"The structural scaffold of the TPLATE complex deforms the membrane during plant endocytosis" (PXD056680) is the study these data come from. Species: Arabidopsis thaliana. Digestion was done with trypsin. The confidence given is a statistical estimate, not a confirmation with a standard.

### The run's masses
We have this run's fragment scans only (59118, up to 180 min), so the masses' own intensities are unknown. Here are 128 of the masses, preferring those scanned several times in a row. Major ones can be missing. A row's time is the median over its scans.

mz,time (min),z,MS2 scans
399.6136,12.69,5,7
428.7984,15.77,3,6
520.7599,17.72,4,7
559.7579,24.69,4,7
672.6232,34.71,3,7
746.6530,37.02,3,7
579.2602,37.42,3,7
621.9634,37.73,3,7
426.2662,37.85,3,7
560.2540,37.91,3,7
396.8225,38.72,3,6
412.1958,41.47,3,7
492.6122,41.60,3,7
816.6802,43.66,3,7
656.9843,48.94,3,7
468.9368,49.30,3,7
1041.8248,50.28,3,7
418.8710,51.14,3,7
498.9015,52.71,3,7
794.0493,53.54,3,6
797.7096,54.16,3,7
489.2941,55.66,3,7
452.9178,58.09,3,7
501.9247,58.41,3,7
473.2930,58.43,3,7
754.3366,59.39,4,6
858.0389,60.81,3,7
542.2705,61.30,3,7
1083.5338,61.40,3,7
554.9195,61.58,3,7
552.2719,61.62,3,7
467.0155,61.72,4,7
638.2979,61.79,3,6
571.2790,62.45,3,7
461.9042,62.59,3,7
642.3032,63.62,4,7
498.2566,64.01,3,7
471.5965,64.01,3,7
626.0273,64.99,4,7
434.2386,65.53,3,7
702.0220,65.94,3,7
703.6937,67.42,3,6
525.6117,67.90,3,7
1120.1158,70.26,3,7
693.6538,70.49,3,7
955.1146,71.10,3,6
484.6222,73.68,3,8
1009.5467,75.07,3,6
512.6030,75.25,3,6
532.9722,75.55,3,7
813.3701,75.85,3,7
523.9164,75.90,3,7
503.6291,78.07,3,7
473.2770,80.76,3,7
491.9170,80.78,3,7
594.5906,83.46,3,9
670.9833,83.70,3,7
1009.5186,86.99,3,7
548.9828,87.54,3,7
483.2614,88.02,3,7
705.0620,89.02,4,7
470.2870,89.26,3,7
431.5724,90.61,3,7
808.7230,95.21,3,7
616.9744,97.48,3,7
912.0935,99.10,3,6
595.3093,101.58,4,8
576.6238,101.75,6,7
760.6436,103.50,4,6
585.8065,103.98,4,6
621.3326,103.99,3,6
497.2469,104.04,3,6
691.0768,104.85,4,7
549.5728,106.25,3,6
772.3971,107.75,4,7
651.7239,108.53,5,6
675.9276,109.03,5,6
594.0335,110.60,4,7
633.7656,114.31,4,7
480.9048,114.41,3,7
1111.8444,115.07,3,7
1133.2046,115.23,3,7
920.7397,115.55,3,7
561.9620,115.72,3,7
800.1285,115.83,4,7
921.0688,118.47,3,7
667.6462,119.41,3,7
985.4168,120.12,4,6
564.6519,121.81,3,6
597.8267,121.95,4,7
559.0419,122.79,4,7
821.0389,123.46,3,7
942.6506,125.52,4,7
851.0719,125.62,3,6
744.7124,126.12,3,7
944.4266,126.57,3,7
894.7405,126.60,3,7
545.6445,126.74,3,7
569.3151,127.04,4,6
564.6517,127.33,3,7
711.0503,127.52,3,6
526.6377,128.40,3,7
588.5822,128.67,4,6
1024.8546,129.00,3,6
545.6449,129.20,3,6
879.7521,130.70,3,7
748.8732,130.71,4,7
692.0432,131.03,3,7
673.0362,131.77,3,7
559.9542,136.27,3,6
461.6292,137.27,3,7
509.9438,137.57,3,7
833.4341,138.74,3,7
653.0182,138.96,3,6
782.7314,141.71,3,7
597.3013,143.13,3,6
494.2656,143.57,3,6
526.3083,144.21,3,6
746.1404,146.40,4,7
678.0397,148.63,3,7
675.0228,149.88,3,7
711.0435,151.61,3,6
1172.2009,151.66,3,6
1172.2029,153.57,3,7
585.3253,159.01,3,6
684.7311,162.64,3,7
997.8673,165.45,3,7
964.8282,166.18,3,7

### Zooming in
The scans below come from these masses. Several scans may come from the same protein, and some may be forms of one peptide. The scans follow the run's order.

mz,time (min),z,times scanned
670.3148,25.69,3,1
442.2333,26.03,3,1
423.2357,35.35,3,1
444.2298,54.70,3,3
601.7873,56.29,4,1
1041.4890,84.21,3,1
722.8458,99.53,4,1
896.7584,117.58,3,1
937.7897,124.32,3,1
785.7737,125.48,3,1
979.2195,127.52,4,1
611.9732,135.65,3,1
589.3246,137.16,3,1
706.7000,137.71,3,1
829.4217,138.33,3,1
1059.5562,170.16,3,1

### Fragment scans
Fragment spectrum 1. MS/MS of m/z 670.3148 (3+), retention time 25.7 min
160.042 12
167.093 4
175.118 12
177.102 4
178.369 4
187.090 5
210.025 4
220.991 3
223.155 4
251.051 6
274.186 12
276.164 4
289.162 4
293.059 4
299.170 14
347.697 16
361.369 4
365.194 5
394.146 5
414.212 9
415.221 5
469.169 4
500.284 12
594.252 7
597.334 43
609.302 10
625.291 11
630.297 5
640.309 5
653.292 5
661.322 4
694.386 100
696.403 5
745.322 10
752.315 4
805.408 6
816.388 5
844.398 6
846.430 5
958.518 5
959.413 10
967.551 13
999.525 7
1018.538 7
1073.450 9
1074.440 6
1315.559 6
Interpreted peaks:
| m/z | ion |
|---|---|
| 175.118 | y1 +R |
| 274.186 | y2 +V |
| 500.284 | y4 +PE |
| 597.334 | y5 +P |
| 299.170 | y5++ |
| 694.386 | y6 +P |
| 347.697 | y6++ |
| 414.212 | b3 +YLH |
| 630.297 | b5 +SE |
| 745.322 | b6 +D |
| 844.398 | b7 +V |
| 959.413 | b8 +D |
| 1073.450 | b9 +N |
| 594.252 | b10++ +N |
| 1315.559 | b11 +Q |
| 805.408 | y7-NH3 |
| 816.388 | a7 |
| 469.169 | internal HSED |
Putative peptide: YLHSEDVDNNQPPPEVR
Probability correct: 99%
Source protein: DExH-box ATP-dependent RNA helicase DExH8 (At2g47680, O22243)

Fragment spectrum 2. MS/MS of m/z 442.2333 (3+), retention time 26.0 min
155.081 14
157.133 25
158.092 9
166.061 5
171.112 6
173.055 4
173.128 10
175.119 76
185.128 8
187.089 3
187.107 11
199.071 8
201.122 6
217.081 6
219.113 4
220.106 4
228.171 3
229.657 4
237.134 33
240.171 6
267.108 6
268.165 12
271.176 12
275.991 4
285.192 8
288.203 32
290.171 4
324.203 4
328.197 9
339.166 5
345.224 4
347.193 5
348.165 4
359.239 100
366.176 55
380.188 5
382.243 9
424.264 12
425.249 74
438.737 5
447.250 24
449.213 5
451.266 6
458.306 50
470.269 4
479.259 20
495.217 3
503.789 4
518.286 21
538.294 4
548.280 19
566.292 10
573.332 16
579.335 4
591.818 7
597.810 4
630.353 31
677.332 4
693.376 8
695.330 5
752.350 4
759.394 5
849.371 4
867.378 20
Interpreted peaks:
| m/z | ion |
|---|---|
| 175.119 | y1 +R |
| 288.203 | y2 +I |
| 359.239 | y3 +A |
| 458.306 | y4 +V |
| 229.657 | y4++ |
| 573.332 | y5 +D |
| 630.353 | y6 +G |
| 759.394 | y7 +E |
| 237.134 | b2 +VH |
| 366.176 | b3 +E |
| 479.259 | b4 +I |
| 566.292 | b5 +S |
| 695.330 | b6 +E |
| 348.165 | b6++ |
| 752.350 | b7 +G |
| 867.378 | b8 +D |
| 158.092 | y1-NH3 |
| 271.176 | y2-NH3 |
| 548.280 | b5-H2O |
| 339.166 | b6-H2O++ |
| 849.371 | b8-H2O |
| 451.266 | a4 |
| 538.294 | a5 |
| 157.133 | internal AI-CO |
| 171.112 | internal VA |
| 173.055 | internal GD |
| 173.128 | internal IS-CO |
| 185.128 | internal AI |
| 199.071 | internal SE-H2O |
| 201.122 | internal IS |
| 217.081 | internal SE |
| 267.108 | internal HE |
| 380.188 | internal HEI |
Putative peptide: VHEISEGDVAIR
Probability correct: 99%
Source protein: Pentatricopeptide repeat-containing protein At2g20710, mitochondrial (At2g20710, Q9SKU6)

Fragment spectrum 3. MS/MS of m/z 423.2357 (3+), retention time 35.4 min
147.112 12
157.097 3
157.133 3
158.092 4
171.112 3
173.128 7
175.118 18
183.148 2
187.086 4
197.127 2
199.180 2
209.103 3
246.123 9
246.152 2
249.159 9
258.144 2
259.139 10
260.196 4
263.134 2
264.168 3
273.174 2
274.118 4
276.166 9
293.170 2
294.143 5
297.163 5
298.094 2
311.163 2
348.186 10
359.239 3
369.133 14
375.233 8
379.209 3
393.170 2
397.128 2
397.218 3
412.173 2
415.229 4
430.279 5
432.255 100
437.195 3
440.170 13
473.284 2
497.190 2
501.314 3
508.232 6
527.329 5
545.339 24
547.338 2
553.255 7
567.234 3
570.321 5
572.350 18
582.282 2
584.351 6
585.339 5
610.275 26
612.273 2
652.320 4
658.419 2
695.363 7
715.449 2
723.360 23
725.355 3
Interpreted peaks:
| m/z | ion |
|---|---|
| 175.118 | y1 +R |
| 276.166 | y2 +T |
| 375.233 | y3 +V |
| 432.255 | y4 +G |
| 545.339 | y5 +I |
| 273.174 | y5++ |
| 658.419 | y6 +L |
| 715.449 | y7 +G |
| 369.133 | b3 +AC[+57.0215]H |
| 440.170 | b4 +A |
| 553.255 | b5 +I |
| 610.275 | b6 +G |
| 723.360 | b7 +L |
| 158.092 | y1-NH3 |
| 259.139 | y2-NH3 |
| 415.229 | y4-NH3 |
| 527.329 | y5-H2O |
| 264.168 | y5-H2O++ |
| 412.173 | a4 |
| 582.282 | a6 |
| 695.363 | a7 |
| 157.097 | internal GV |
| 171.112 | internal IG |
| 209.103 | internal HA |
| 258.144 | internal GVT |
| 298.094 | internal C[+57.0215]H |
| 379.209 | internal HAIG |
Putative peptide: AC[+57.0215]HAIGLIGVTR
Probability correct: 99%
Source protein: hypothetical protein (AT9943_LOCUS11549, A0A5S9XEF5)

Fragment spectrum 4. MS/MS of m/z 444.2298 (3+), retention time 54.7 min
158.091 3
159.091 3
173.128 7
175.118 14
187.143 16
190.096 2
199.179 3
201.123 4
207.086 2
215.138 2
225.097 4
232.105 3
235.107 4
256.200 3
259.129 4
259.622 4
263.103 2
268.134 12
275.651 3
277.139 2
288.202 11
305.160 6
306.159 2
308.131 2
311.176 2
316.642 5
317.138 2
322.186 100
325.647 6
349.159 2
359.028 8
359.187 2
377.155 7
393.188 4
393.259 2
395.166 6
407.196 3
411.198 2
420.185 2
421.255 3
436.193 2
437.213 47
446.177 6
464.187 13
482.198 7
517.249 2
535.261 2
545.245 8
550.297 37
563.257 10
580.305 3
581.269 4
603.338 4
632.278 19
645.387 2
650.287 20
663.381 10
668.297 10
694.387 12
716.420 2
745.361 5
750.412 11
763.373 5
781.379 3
Interpreted peaks:
| m/z | ion |
|---|---|
| 175.118 | y1 +R |
| 322.186 | y2 +F |
| 437.213 | y3 +D |
| 550.297 | y4 +L |
| 275.651 | y4++ |
| 663.381 | y5 +L |
| 750.412 | y6 +S |
| 395.166 | b3 +EQH |
| 482.198 | b4 +S |
| 581.269 | b5 +V |
| 668.297 | b6 +S |
| 781.379 | b7 +L |
| 158.091 | y1-NH3 |
| 305.160 | y2-NH3 |
| 420.185 | y3-NH3 |
| 377.155 | b3-H2O |
| 464.187 | b4-H2O |
| 563.257 | b5-H2O |
| 650.287 | b6-H2O |
| 325.647 | b6-H2O++ |
| 763.373 | b7-H2O |
| 173.128 | internal SL-CO |
| 201.123 | internal SL |
| 207.086 | internal HS-H2O |
| 225.097 | internal HS |
| 235.107 | internal DF-CO |
| 263.103 | internal DF |
| 411.198 | internal HSVS |
Putative peptide: EQHSVSLLDFR
Probability correct: 99%
Source protein: Transcriptional regulator of RNA polII, SAGA, subunit (A0MFB4)

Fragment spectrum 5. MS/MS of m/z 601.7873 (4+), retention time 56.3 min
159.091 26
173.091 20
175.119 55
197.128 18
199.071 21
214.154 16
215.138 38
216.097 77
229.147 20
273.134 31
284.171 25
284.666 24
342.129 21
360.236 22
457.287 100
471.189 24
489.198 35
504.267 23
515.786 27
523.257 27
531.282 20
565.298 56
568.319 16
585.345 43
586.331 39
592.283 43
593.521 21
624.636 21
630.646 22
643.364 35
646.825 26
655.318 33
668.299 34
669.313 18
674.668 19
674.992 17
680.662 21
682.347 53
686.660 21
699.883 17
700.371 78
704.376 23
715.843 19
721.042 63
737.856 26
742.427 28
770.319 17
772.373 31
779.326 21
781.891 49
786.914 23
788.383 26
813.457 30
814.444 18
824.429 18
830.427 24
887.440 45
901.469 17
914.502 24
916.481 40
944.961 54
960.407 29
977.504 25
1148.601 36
Interpreted peaks:
| m/z | ion |
|---|---|
| 175.119 | y1 +R |
| 360.236 | y3 +GK |
| 457.287 | y4 +P |
| 229.147 | y4++ |
| 585.345 | y5 +Q |
| 700.371 | y6 +D |
| 813.457 | y7 +I |
| 914.502 | y8 +T |
| 1148.601 | y10 +SF |
| 699.883 | y12++ +HI |
| 786.914 | y14++ +SS |
| 830.427 | y15++ +S |
| 887.440 | y16++ +N |
| 944.961 | y17++ +D |
| 216.097 | b2 +TN |
| 568.319 | y5-NH3 |
| 284.666 | y5-NH3++ |
| 199.071 | b2-NH3 |
| 159.091 | Imm-W |
Putative peptide: TNNWDNSSSHISFTIDQPGKR
Probability correct: 99%
Source protein: Transcription factor bHLH129 (BHLH129, Q9ZW81)

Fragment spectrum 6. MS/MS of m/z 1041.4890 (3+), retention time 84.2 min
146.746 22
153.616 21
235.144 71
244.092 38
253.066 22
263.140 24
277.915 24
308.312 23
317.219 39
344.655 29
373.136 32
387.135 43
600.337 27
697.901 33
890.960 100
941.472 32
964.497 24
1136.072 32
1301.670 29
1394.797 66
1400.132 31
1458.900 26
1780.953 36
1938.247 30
Interpreted peaks:
| m/z | ion |
|---|---|
| 317.219 | y3 +GLK |
| 600.337 | y6 +PAD |
| 1394.797 | y13 |
| 697.901 | y13++ |
| 1780.953 | y16 +PC[+57.0215]E |
| 890.960 | y16++ |
| 941.472 | y17++ +T |
| 263.140 | b2 +YV |
| 235.144 | a2 |
| 244.092 | internal DQ |
| 373.136 | internal DQE |
| 387.135 | internal PC[+57.0215]E |
Putative peptide: YVDQEDSSSTETPC[+57.0215]EPVTEIVRPADGLK
Probability correct: 60%
Source protein: hypothetical protein (AT9943_LOCUS5034, A0A7G2E565), if the peptide is right

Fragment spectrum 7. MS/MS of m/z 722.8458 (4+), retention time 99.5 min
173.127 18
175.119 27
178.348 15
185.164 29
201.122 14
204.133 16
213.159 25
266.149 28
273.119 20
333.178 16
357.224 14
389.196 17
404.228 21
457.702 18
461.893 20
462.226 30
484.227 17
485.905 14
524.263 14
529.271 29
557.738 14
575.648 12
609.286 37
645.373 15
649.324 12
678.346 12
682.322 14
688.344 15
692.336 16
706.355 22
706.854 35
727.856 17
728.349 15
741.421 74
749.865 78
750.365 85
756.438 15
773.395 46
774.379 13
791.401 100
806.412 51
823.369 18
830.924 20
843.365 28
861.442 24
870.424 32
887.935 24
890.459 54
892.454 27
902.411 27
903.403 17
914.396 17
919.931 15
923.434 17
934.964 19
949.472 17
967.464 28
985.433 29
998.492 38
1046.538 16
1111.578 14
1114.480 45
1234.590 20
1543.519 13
Interpreted peaks:
| m/z | ion |
|---|---|
| 175.119 | y1 +R |
| 404.228 | y4 +ASA |
| 645.373 | y7 +AAV |
| 861.442 | y9 +DT |
| 998.492 | y10 +H |
| 1111.578 | y11 +L |
| 706.355 | y14++ +AND |
| 749.865 | y15++ +S |
| 806.412 | y16++ +I |
| 887.935 | y17++ +Y |
| 843.365 | b8 |
| 914.396 | b9 +A |
| 457.702 | b9++ |
| 985.433 | b10 +A |
| 1114.480 | b11 +E |
| 557.738 | b11++ |
| 823.369 | b16-NH3++ |
| 273.119 | internal SAN |
| 706.854 | y14++ iso1 |
| 750.365 | y15++ iso1 |
Putative peptide: EAFHDTAAAAEYISANDLHDTAAVASAR
Probability correct: 90%
Source protein: Arogenate dehydratase 4, chloroplastic (ADT4, O22241)

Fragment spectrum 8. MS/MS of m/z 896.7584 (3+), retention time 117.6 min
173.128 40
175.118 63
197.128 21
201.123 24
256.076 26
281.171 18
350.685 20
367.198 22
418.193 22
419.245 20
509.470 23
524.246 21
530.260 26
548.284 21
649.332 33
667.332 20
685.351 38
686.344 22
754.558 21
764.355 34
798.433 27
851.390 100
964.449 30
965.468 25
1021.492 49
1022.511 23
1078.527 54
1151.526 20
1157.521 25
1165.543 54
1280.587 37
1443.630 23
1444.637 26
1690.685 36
Interpreted peaks:
| m/z | ion |
|---|---|
| 175.118 | y1 +R |
| 419.245 | y3 +ML |
| 548.284 | y4 +E |
| 649.332 | y5 +T |
| 764.355 | y6 +D |
| 851.390 | y7 +S |
| 1021.492 | y9 +GL |
| 1078.527 | y10 +G |
| 1165.543 | y11 +S |
| 1280.587 | y12 +D |
| 1443.630 | y13 +Y |
| 1690.685 | y15 +SC[+57.0215] |
| 201.123 | b2 +TV |
| 173.128 | a2 |
| 197.128 | internal VP |
| 1444.637 | y13 iso1 |
Putative peptide: TVPVSTSAAAISC[+57.0215]YDSGGLSDTEMLR
Probability correct: 99%
Source protein: Transcriptional regulator of RNA polII, SAGA, subunit (A0MFB4)

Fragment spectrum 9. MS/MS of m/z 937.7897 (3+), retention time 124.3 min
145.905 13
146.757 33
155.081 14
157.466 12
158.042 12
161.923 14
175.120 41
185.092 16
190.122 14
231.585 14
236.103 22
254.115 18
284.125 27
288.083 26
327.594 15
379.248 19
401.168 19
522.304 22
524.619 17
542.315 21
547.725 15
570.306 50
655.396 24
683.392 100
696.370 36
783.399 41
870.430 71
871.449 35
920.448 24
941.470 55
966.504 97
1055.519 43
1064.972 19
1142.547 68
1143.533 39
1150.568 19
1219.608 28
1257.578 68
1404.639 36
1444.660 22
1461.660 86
Interpreted peaks:
| m/z | ion |
|---|---|
| 175.120 | y1 +R |
| 522.304 | y4 +SLF |
| 696.370 | y6 +SS |
| 783.399 | y7 +S |
| 870.430 | y8 +S |
| 941.470 | y9 +A |
| 1055.519 | y10 +N |
| 1142.547 | y11 +S |
| 1257.578 | y12 +D |
| 1404.639 | y13 +F |
| 1461.660 | y14 +G |
| 570.306 | b5 |
| 683.392 | b6 +L |
| 966.504 | b9 +PGE |
| 1444.660 | y14-NH3 |
| 1219.608 | b12-H2O |
| 655.396 | a6 |
| 155.081 | internal PG |
| 185.092 | internal PS |
| 284.125 | internal PGE |
| 401.168 | internal EPSS |
Putative peptide: LVGHYLPGEPSSIGFDSNASSSSSLFR
Probability correct: 99%
Source protein: Transcription factor bHLH129 (BHLH129, Q9ZW81)

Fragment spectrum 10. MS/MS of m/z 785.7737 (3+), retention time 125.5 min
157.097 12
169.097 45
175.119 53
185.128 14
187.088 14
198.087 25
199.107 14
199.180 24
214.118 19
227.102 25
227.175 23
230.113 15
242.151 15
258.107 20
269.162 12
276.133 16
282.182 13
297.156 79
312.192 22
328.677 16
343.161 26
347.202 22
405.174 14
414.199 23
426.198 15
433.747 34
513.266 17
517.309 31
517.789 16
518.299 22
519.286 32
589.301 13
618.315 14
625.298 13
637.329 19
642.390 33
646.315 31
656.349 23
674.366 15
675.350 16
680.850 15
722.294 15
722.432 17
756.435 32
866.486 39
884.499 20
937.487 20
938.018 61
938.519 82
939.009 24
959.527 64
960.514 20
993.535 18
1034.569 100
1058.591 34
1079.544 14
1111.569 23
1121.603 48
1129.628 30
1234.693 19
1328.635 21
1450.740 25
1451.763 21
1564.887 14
Interpreted peaks:
| m/z | ion |
|---|---|
| 175.119 | y1 +R |
| 519.286 | y5 |
| 656.349 | y6 +H |
| 328.677 | y6++ |
| 866.486 | y8 +PL |
| 433.747 | y8++ |
| 1034.569 | y10 +PA |
| 517.789 | y10++ |
| 675.350 | y13++ +DLS |
| 1450.740 | y14 +T |
| 938.018 | y18++ |
| 185.128 | b2 +LA |
| 282.182 | b3 +P |
| 1121.603 | b11 |
| 1234.693 | b12 +L |
| 993.535 | y19-NH3++ |
| 938.519 | b19-H2O++ |
| 939.009 | b19-NH3++ |
| 297.156 | internal PAQ |
| 312.192 | internal PLT |
Putative peptide: LAPAQPLTITDLSPAPLHGSSLR
Probability correct: 99%
Source protein: Arogenate dehydratase 4, chloroplastic (ADT4, O22241)

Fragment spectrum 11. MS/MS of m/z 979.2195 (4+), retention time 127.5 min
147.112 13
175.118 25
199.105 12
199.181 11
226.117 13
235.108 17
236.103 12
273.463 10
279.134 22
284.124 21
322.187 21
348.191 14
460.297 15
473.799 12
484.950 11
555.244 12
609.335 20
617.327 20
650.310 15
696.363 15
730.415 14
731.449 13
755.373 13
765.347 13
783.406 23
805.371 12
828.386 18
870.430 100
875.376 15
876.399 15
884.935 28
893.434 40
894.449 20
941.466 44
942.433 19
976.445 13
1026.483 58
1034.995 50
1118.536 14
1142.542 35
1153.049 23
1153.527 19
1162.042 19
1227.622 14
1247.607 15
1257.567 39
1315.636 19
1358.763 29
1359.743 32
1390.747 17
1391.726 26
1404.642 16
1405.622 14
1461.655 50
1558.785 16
Against scan 9, this peptide measures about 1102.50 Da heavier. The peaks in common include scan 9's y6, y7, y8, y9, y11, y12, y13 and y14.
Interpreted peaks:
| m/z | ion |
|---|---|
| 175.118 | y1 +R |
| 322.187 | y2 +F |
| 609.335 | y5 +SSL |
| 696.363 | y6 +S |
| 783.406 | y7 +S |
| 870.430 | y8 +S |
| 941.466 | y9 +A |
| 1142.542 | y11 +SN |
| 1257.567 | y12 +D |
| 1404.642 | y13 +F |
| 1461.655 | y14 +G |
| 650.310 | b5 |
| 1315.636 | b11 |
| 755.373 | b13++ +GH |
| 893.434 | b15++ +YL |
| 1034.995 | b18++ +PGE |
| 875.376 | b7-NH3 |
| 828.386 | b14-NH3++ |
| 884.935 | b15-NH3++ |
| 1026.483 | b18-NH3++ |
| 1118.536 | b20-NH3++ |
| 1162.042 | b21-NH3++ |
| 284.124 | internal PGE |
| 348.191 | internal SLF |
Putative peptide: QQQHQQNPNLVGHYLPGEPSSIGFDSNASSSSSLFR
Probability correct: 90%
Source protein: Transcription factor bHLH129 (BHLH129, Q9ZW81)

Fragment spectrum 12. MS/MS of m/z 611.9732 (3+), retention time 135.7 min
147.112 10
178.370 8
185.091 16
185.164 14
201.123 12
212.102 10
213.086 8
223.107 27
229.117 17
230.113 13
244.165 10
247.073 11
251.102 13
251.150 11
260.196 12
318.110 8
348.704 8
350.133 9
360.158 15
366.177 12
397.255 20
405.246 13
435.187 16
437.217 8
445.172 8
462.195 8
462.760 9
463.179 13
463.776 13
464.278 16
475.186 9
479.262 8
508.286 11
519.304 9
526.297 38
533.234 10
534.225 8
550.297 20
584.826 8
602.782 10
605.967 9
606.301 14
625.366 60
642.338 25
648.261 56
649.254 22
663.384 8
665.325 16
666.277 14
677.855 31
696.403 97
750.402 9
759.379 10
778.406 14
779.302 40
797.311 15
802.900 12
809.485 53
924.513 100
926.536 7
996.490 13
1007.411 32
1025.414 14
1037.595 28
Interpreted peaks:
| m/z | ion |
|---|---|
| 147.112 | y1 +K |
| 260.196 | y2 +I |
| 397.255 | y3 +H |
| 526.297 | y4 +E |
| 625.366 | y5 +V |
| 696.403 | y6 +A |
| 348.704 | y6++ |
| 809.485 | y7 +L |
| 405.246 | y7++ |
| 924.513 | y8 +D |
| 462.760 | y8++ |
| 1037.595 | y9 +L |
| 519.304 | y9++ |
| 584.826 | y10++ +M |
| 642.338 | y11++ +D |
| 677.855 | y12++ +A |
| 759.379 | y13++ +Y |
| 802.900 | y14++ +S |
| 230.113 | b2 +QT |
| 666.277 | b6 |
| 797.311 | b7 +M |
| 1025.414 | b9 +LD |
| 508.286 | y4-H2O |
| 212.102 | b2-H2O |
| 213.086 | b2-NH3 |
| 462.195 | b4-H2O |
| 463.179 | b4-NH3 |
| 533.234 | b5-H2O |
| 648.261 | b6-H2O |
| 779.302 | b7-H2O |
| 1007.411 | b9-H2O |
| 605.967 | precursor-H2O+++ |
| 606.301 | precursor-NH3+++ |
| 201.123 | internal LD-CO |
| 223.107 | internal SY-CO |
| 229.117 | internal LD |
| 247.073 | internal DM |
| 251.102 | internal SY |
| 251.150 | internal HI |
| 318.110 | internal ADM |
| 350.133 | internal YAD |
| 360.158 | internal DML |
| 366.177 | internal VEH |
| 437.217 | internal AVEH |
| 475.186 | internal DMLD |
| 479.262 | internal VEHI |
Putative peptide: QTSYADMLDLAVEHIK
Probability correct: 99%
Source protein: Transcription factor bHLH129 (BHLH129, Q9ZW81)

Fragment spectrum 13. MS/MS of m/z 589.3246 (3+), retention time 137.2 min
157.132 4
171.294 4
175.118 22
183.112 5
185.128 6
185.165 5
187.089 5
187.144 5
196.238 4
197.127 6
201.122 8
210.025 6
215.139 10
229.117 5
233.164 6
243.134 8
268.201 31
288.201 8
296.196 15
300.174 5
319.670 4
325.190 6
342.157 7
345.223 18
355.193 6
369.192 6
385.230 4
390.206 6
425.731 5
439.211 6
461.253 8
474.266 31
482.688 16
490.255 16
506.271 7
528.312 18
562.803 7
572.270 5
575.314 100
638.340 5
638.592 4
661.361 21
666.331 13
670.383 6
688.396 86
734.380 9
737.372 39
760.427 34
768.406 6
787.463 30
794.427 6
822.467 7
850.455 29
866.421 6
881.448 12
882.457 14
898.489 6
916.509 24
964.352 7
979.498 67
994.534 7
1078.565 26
Interpreted peaks:
| m/z | ion |
|---|---|
| 175.118 | y1 +R |
| 345.223 | y3 +AV |
| 474.266 | y4 +E |
| 575.314 | y5 +T |
| 688.396 | y6 +L |
| 787.463 | y7 +V |
| 916.509 | y8 +E |
| 342.157 | b3 +FGH |
| 439.211 | b4 +P |
| 666.331 | b6 +NL |
| 737.372 | b7 +A |
| 369.192 | b7++ |
| 850.455 | b8 +L |
| 425.731 | b8++ |
| 979.498 | b9 +E |
| 490.255 | b9++ |
| 1078.565 | b10 +V |
| 670.383 | y6-H2O |
| 385.230 | y7-H2O++ |
| 898.489 | y8-H2O |
| 187.089 | b2-H2O |
| 638.340 | b12-NH3++ |
| 157.132 | internal LA-CO |
| 185.128 | internal LA |
| 187.144 | internal LT-CO |
| 197.127 | internal LT-H2O |
| 201.122 | internal EV-CO |
| 215.139 | internal LT |
| 229.117 | internal EV |
| 243.134 | internal LE |
Putative peptide: FGHPNLALEVLTEAVR
Probability correct: 99%
Source protein: Anaphase-promoting complex subunit 5 (APC5, Q8H1U4)

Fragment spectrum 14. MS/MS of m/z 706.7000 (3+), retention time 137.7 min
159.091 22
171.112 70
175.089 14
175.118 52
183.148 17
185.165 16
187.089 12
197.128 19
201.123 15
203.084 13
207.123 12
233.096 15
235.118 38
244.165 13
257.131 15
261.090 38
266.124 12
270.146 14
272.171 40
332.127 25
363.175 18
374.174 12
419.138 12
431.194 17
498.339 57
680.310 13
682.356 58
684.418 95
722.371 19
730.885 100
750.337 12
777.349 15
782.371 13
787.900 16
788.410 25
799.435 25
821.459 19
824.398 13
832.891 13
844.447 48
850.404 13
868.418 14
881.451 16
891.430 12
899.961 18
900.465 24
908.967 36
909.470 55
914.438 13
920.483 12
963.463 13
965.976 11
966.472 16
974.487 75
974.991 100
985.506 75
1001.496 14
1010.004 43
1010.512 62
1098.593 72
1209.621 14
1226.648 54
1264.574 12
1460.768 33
Interpreted peaks:
| m/z | ion |
|---|---|
| 175.118 | y1 +R |
| 498.339 | y4 +PLL |
| 684.418 | y5 +W |
| 799.435 | y6 +D |
| 985.506 | y8 +GE |
| 1098.593 | y9 +L |
| 1226.648 | y10 +Q |
| 682.356 | y11++ +H |
| 1460.768 | y12 +P |
| 730.885 | y12++ |
| 787.900 | y13++ +N |
| 844.447 | y14++ +L |
| 908.967 | y15++ +E |
| 974.487 | y16++ +M |
| 1010.004 | y17++ +A |
| 171.112 | b2 +VA |
| 431.194 | b4 +ME |
| 1209.621 | y10-NH3 |
| 722.371 | y12-NH3++ |
| 899.961 | y15-H2O++ |
| 965.976 | y16-NH3++ |
| 1001.496 | y17-NH3++ |
| 175.089 | internal AM-CO |
| 203.084 | internal AM |
| 207.123 | internal PH-CO |
| 233.096 | internal ME-CO |
| 235.118 | internal PH |
| 261.090 | internal ME |
| 266.124 | internal HQ |
| 332.127 | internal AME |
| 363.175 | internal PHQ |
| 374.174 | internal MEL |
| 159.091 | Imm-W |
| 900.465 | y15-H2O++ iso1 |
| 909.470 | y15++ iso1 |
| 966.472 | y16-NH3++ iso1 |
| 974.991 | y16++ iso1 |
| 1010.512 | y17++ iso1 |
Putative peptide: VAMELNPHQLGEDWPLLR
Probability correct: 99%
Source protein: Transcriptional regulator of RNA polII, SAGA, subunit (A0MFB4)

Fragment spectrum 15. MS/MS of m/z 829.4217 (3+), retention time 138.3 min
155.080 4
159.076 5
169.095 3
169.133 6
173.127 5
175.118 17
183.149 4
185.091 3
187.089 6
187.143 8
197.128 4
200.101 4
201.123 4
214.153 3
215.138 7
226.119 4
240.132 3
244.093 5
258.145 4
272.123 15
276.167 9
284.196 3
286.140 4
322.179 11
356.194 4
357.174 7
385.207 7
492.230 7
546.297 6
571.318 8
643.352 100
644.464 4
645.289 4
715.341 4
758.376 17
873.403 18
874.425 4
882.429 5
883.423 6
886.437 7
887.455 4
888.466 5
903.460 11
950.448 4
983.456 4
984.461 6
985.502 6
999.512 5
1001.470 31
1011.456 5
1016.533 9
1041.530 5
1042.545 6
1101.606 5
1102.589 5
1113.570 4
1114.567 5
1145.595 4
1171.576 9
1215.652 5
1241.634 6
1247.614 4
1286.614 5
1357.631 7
Interpreted peaks:
| m/z | ion |
|---|---|
| 175.118 | y1 +R |
| 276.167 | y2 +T |
| 546.297 | y5 +GNV |
| 643.352 | y6 +P |
| 322.179 | y6++ |
| 758.376 | y7 +D |
| 873.403 | y8 +D |
| 1001.470 | y9 +Q |
| 1171.576 | y11 +GI |
| 1357.631 | y13 +AD |
| 272.123 | b3 +AAE |
| 385.207 | b4 +L |
| 903.460 | b8 |
| 1016.533 | b9 +I |
| 983.456 | y9-H2O |
| 492.230 | y9-H2O++ |
| 645.289 | b6-NH3 |
| 886.437 | b8-NH3 |
| 999.512 | b9-NH3 |
| 155.080 | internal PG |
| 173.127 | internal VT-CO |
| 201.123 | internal VT |
| 244.093 | internal QD |
| 286.140 | internal DGI |
| 356.194 | internal NLQ |
| 357.174 | internal IQD |
Putative peptide: AAELYNLQILADGIQDDPGNVTR
Probability correct: 99%
Source protein: Arogenate dehydratase 4, chloroplastic (ADT4, O22241)

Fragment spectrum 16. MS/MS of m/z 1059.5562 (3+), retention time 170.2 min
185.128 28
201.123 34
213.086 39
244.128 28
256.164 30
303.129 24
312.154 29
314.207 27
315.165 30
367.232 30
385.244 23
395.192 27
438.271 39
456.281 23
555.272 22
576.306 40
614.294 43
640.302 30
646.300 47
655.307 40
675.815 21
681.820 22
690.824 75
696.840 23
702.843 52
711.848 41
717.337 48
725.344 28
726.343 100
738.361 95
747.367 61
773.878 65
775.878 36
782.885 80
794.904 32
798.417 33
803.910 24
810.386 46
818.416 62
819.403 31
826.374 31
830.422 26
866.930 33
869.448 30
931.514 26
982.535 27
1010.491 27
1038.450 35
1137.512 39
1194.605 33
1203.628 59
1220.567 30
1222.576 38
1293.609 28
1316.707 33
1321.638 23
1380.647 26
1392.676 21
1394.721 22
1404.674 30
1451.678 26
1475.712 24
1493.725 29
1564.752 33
Interpreted peaks:
| m/z | ion |
|---|---|
| 576.306 | y6 |
| 931.514 | y9 +IEL |
| 1203.628 | y12 +NSA |
| 1316.707 | y13 +I |
| 303.129 | b3 +SNT |
Putative peptide: SNTIAFDEDVPLFALNLINSAIELGGSSIR
Probability correct: 60%
Source protein: ARF guanine-nucleotide exchange factor GNOM (GN, Q42510), if the peptide is right

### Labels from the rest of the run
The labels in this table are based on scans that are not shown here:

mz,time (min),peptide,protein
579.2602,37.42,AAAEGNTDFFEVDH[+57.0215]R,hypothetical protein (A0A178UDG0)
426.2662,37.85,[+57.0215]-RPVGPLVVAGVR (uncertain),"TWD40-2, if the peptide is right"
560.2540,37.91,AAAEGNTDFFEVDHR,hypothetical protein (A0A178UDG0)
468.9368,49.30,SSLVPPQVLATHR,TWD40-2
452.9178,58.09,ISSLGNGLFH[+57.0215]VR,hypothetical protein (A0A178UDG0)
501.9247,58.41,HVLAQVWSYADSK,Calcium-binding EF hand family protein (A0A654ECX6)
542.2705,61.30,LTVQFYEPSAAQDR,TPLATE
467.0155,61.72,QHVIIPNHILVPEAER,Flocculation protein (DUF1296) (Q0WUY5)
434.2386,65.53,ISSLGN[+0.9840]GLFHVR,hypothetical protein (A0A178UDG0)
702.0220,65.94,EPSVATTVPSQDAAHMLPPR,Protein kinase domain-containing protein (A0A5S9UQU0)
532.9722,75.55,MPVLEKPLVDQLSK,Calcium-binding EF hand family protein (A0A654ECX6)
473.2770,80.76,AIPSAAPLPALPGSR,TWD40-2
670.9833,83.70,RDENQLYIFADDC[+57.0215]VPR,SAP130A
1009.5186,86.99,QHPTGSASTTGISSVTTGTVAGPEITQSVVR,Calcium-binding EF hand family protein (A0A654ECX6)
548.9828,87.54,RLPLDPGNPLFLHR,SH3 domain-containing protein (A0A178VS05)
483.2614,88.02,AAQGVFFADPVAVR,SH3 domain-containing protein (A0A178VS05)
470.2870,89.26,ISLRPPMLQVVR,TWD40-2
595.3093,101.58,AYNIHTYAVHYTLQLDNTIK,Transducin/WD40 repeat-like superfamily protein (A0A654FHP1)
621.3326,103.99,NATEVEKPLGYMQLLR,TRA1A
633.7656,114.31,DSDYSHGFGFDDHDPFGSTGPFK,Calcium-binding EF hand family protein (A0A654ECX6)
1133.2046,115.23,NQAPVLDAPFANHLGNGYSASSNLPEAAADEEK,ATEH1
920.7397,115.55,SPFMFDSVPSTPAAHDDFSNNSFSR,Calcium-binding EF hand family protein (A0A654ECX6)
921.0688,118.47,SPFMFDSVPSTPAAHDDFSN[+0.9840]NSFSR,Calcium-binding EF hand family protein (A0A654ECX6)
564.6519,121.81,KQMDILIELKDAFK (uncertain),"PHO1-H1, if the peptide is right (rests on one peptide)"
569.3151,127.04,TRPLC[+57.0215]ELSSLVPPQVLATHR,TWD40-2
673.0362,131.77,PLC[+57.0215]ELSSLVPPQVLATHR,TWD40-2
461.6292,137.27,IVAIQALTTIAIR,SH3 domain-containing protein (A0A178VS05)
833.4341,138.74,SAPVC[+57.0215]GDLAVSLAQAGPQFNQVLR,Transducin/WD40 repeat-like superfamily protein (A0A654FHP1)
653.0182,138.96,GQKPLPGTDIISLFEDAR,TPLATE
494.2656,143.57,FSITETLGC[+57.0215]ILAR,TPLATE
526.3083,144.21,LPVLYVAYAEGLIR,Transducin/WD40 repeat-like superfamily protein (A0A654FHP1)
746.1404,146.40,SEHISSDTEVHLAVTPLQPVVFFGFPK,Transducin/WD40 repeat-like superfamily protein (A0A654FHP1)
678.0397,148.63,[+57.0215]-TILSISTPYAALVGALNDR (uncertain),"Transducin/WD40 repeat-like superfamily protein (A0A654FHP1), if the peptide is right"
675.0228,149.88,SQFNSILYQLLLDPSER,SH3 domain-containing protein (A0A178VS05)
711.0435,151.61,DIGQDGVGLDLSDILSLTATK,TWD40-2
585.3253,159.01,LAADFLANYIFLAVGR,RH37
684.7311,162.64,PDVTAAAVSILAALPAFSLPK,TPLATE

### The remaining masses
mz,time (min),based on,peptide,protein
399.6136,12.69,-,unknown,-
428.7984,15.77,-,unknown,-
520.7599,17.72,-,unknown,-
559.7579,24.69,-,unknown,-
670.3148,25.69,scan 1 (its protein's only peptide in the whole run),YLHSEDVDNNQPPPEVR,At2g47680 (rests on one peptide)
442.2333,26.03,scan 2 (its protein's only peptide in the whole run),VHEISEGDVAIR,At2g20710 (rests on one peptide)
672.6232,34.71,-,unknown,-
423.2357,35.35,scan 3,AC[+57.0215]HAIGLIGVTR,hypothetical protein (A0A5S9XEF5)
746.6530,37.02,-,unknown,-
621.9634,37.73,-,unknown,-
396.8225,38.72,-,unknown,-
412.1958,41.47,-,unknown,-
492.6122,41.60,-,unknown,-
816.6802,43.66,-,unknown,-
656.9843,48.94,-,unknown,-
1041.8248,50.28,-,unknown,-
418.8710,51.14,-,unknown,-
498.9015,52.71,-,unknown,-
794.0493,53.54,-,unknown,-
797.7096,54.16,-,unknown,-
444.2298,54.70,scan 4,EQHSVSLLDFR,"Transcriptional regulator of RNA polII, SAGA, subunit (A0MFB4)"
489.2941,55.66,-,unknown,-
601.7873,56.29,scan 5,TNNWDNSSSHISFTIDQPGKR,BHLH129
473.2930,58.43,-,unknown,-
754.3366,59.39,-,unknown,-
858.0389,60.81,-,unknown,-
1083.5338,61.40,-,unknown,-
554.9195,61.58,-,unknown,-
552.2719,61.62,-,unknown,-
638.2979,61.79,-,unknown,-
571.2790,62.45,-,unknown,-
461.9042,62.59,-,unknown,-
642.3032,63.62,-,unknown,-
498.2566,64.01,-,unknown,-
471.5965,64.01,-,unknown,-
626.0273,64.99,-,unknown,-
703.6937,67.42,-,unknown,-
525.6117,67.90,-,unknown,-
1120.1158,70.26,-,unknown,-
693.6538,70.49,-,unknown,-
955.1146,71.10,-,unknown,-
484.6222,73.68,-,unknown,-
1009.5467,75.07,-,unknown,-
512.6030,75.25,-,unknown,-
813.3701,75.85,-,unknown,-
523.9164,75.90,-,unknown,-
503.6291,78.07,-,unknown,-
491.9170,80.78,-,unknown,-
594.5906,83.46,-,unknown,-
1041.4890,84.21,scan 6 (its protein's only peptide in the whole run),YVDQEDSSSTETPC[+57.0215]EPVTEIVRPADGLK (uncertain),"hypothetical protein (A0A7G2E565), if the peptide is right (rests on one peptide)"
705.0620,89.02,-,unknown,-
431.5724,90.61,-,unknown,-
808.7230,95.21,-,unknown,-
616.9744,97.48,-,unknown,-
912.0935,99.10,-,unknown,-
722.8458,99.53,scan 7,EAFHDTAAAAEYISANDLHDTAAVASAR,ADT4
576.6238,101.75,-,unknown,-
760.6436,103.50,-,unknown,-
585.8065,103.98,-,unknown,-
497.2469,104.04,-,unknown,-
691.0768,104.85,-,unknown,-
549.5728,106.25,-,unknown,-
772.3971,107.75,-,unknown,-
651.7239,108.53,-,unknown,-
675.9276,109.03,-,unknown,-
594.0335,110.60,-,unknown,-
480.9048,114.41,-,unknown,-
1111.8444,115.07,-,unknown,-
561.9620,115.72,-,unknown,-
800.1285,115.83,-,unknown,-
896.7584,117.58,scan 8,TVPVSTSAAAISC[+57.0215]YDSGGLSDTEMLR,"Transcriptional regulator of RNA polII, SAGA, subunit (A0MFB4)"
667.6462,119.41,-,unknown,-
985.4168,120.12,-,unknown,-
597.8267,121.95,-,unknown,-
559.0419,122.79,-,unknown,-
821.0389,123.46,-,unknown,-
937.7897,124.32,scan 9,LVGHYLPGEPSSIGFDSNASSSSSLFR,BHLH129
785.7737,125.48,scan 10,LAPAQPLTITDLSPAPLHGSSLR,ADT4
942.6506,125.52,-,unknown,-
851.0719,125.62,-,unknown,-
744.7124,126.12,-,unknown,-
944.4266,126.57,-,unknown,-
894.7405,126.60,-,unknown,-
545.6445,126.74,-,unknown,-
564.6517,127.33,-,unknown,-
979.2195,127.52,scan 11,QQQHQQNPNLVGHYLPGEPSSIGFDSNASSSSSLFR,BHLH129
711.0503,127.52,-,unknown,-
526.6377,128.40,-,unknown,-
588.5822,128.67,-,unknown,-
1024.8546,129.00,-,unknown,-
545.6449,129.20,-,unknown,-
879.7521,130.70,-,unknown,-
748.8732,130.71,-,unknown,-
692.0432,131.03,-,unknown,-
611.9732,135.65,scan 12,QTSYADMLDLAVEHIK,BHLH129
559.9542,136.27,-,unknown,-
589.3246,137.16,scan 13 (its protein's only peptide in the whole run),FGHPNLALEVLTEAVR,APC5 (rests on one peptide)
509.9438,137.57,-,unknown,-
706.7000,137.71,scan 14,VAMELNPHQLGEDWPLLR,"Transcriptional regulator of RNA polII, SAGA, subunit (A0MFB4)"
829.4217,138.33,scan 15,AAELYNLQILADGIQDDPGNVTR,ADT4
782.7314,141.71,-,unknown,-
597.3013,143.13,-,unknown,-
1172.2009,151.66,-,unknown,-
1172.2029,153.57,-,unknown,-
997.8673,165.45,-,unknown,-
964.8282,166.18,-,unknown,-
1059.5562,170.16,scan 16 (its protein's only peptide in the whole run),SNTIAFDEDVPLFALNLINSAIELGGSSIR (uncertain),"GN, if the peptide is right (rests on one peptide)"

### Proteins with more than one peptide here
- Scans 4, 8 and 14: 3 peptides of Transcriptional regulator of RNA polII, SAGA, subunit (A0MFB4). These scans cover residues 223-248 and 337-365 of its 380 residues.
- Scans 5, 9, 11 and 12: 4 peptides of Transcription factor bHLH129 (BHLH129, Q9ZW81). These scans cover residues 49-84, 173-193 and 272-287 of its 297 residues.
- Scans 7, 10 and 15: 3 peptides of Arogenate dehydratase 4, chloroplastic (ADT4, O22241). These scans cover residues 104-126 and 247-297 of its 424 residues.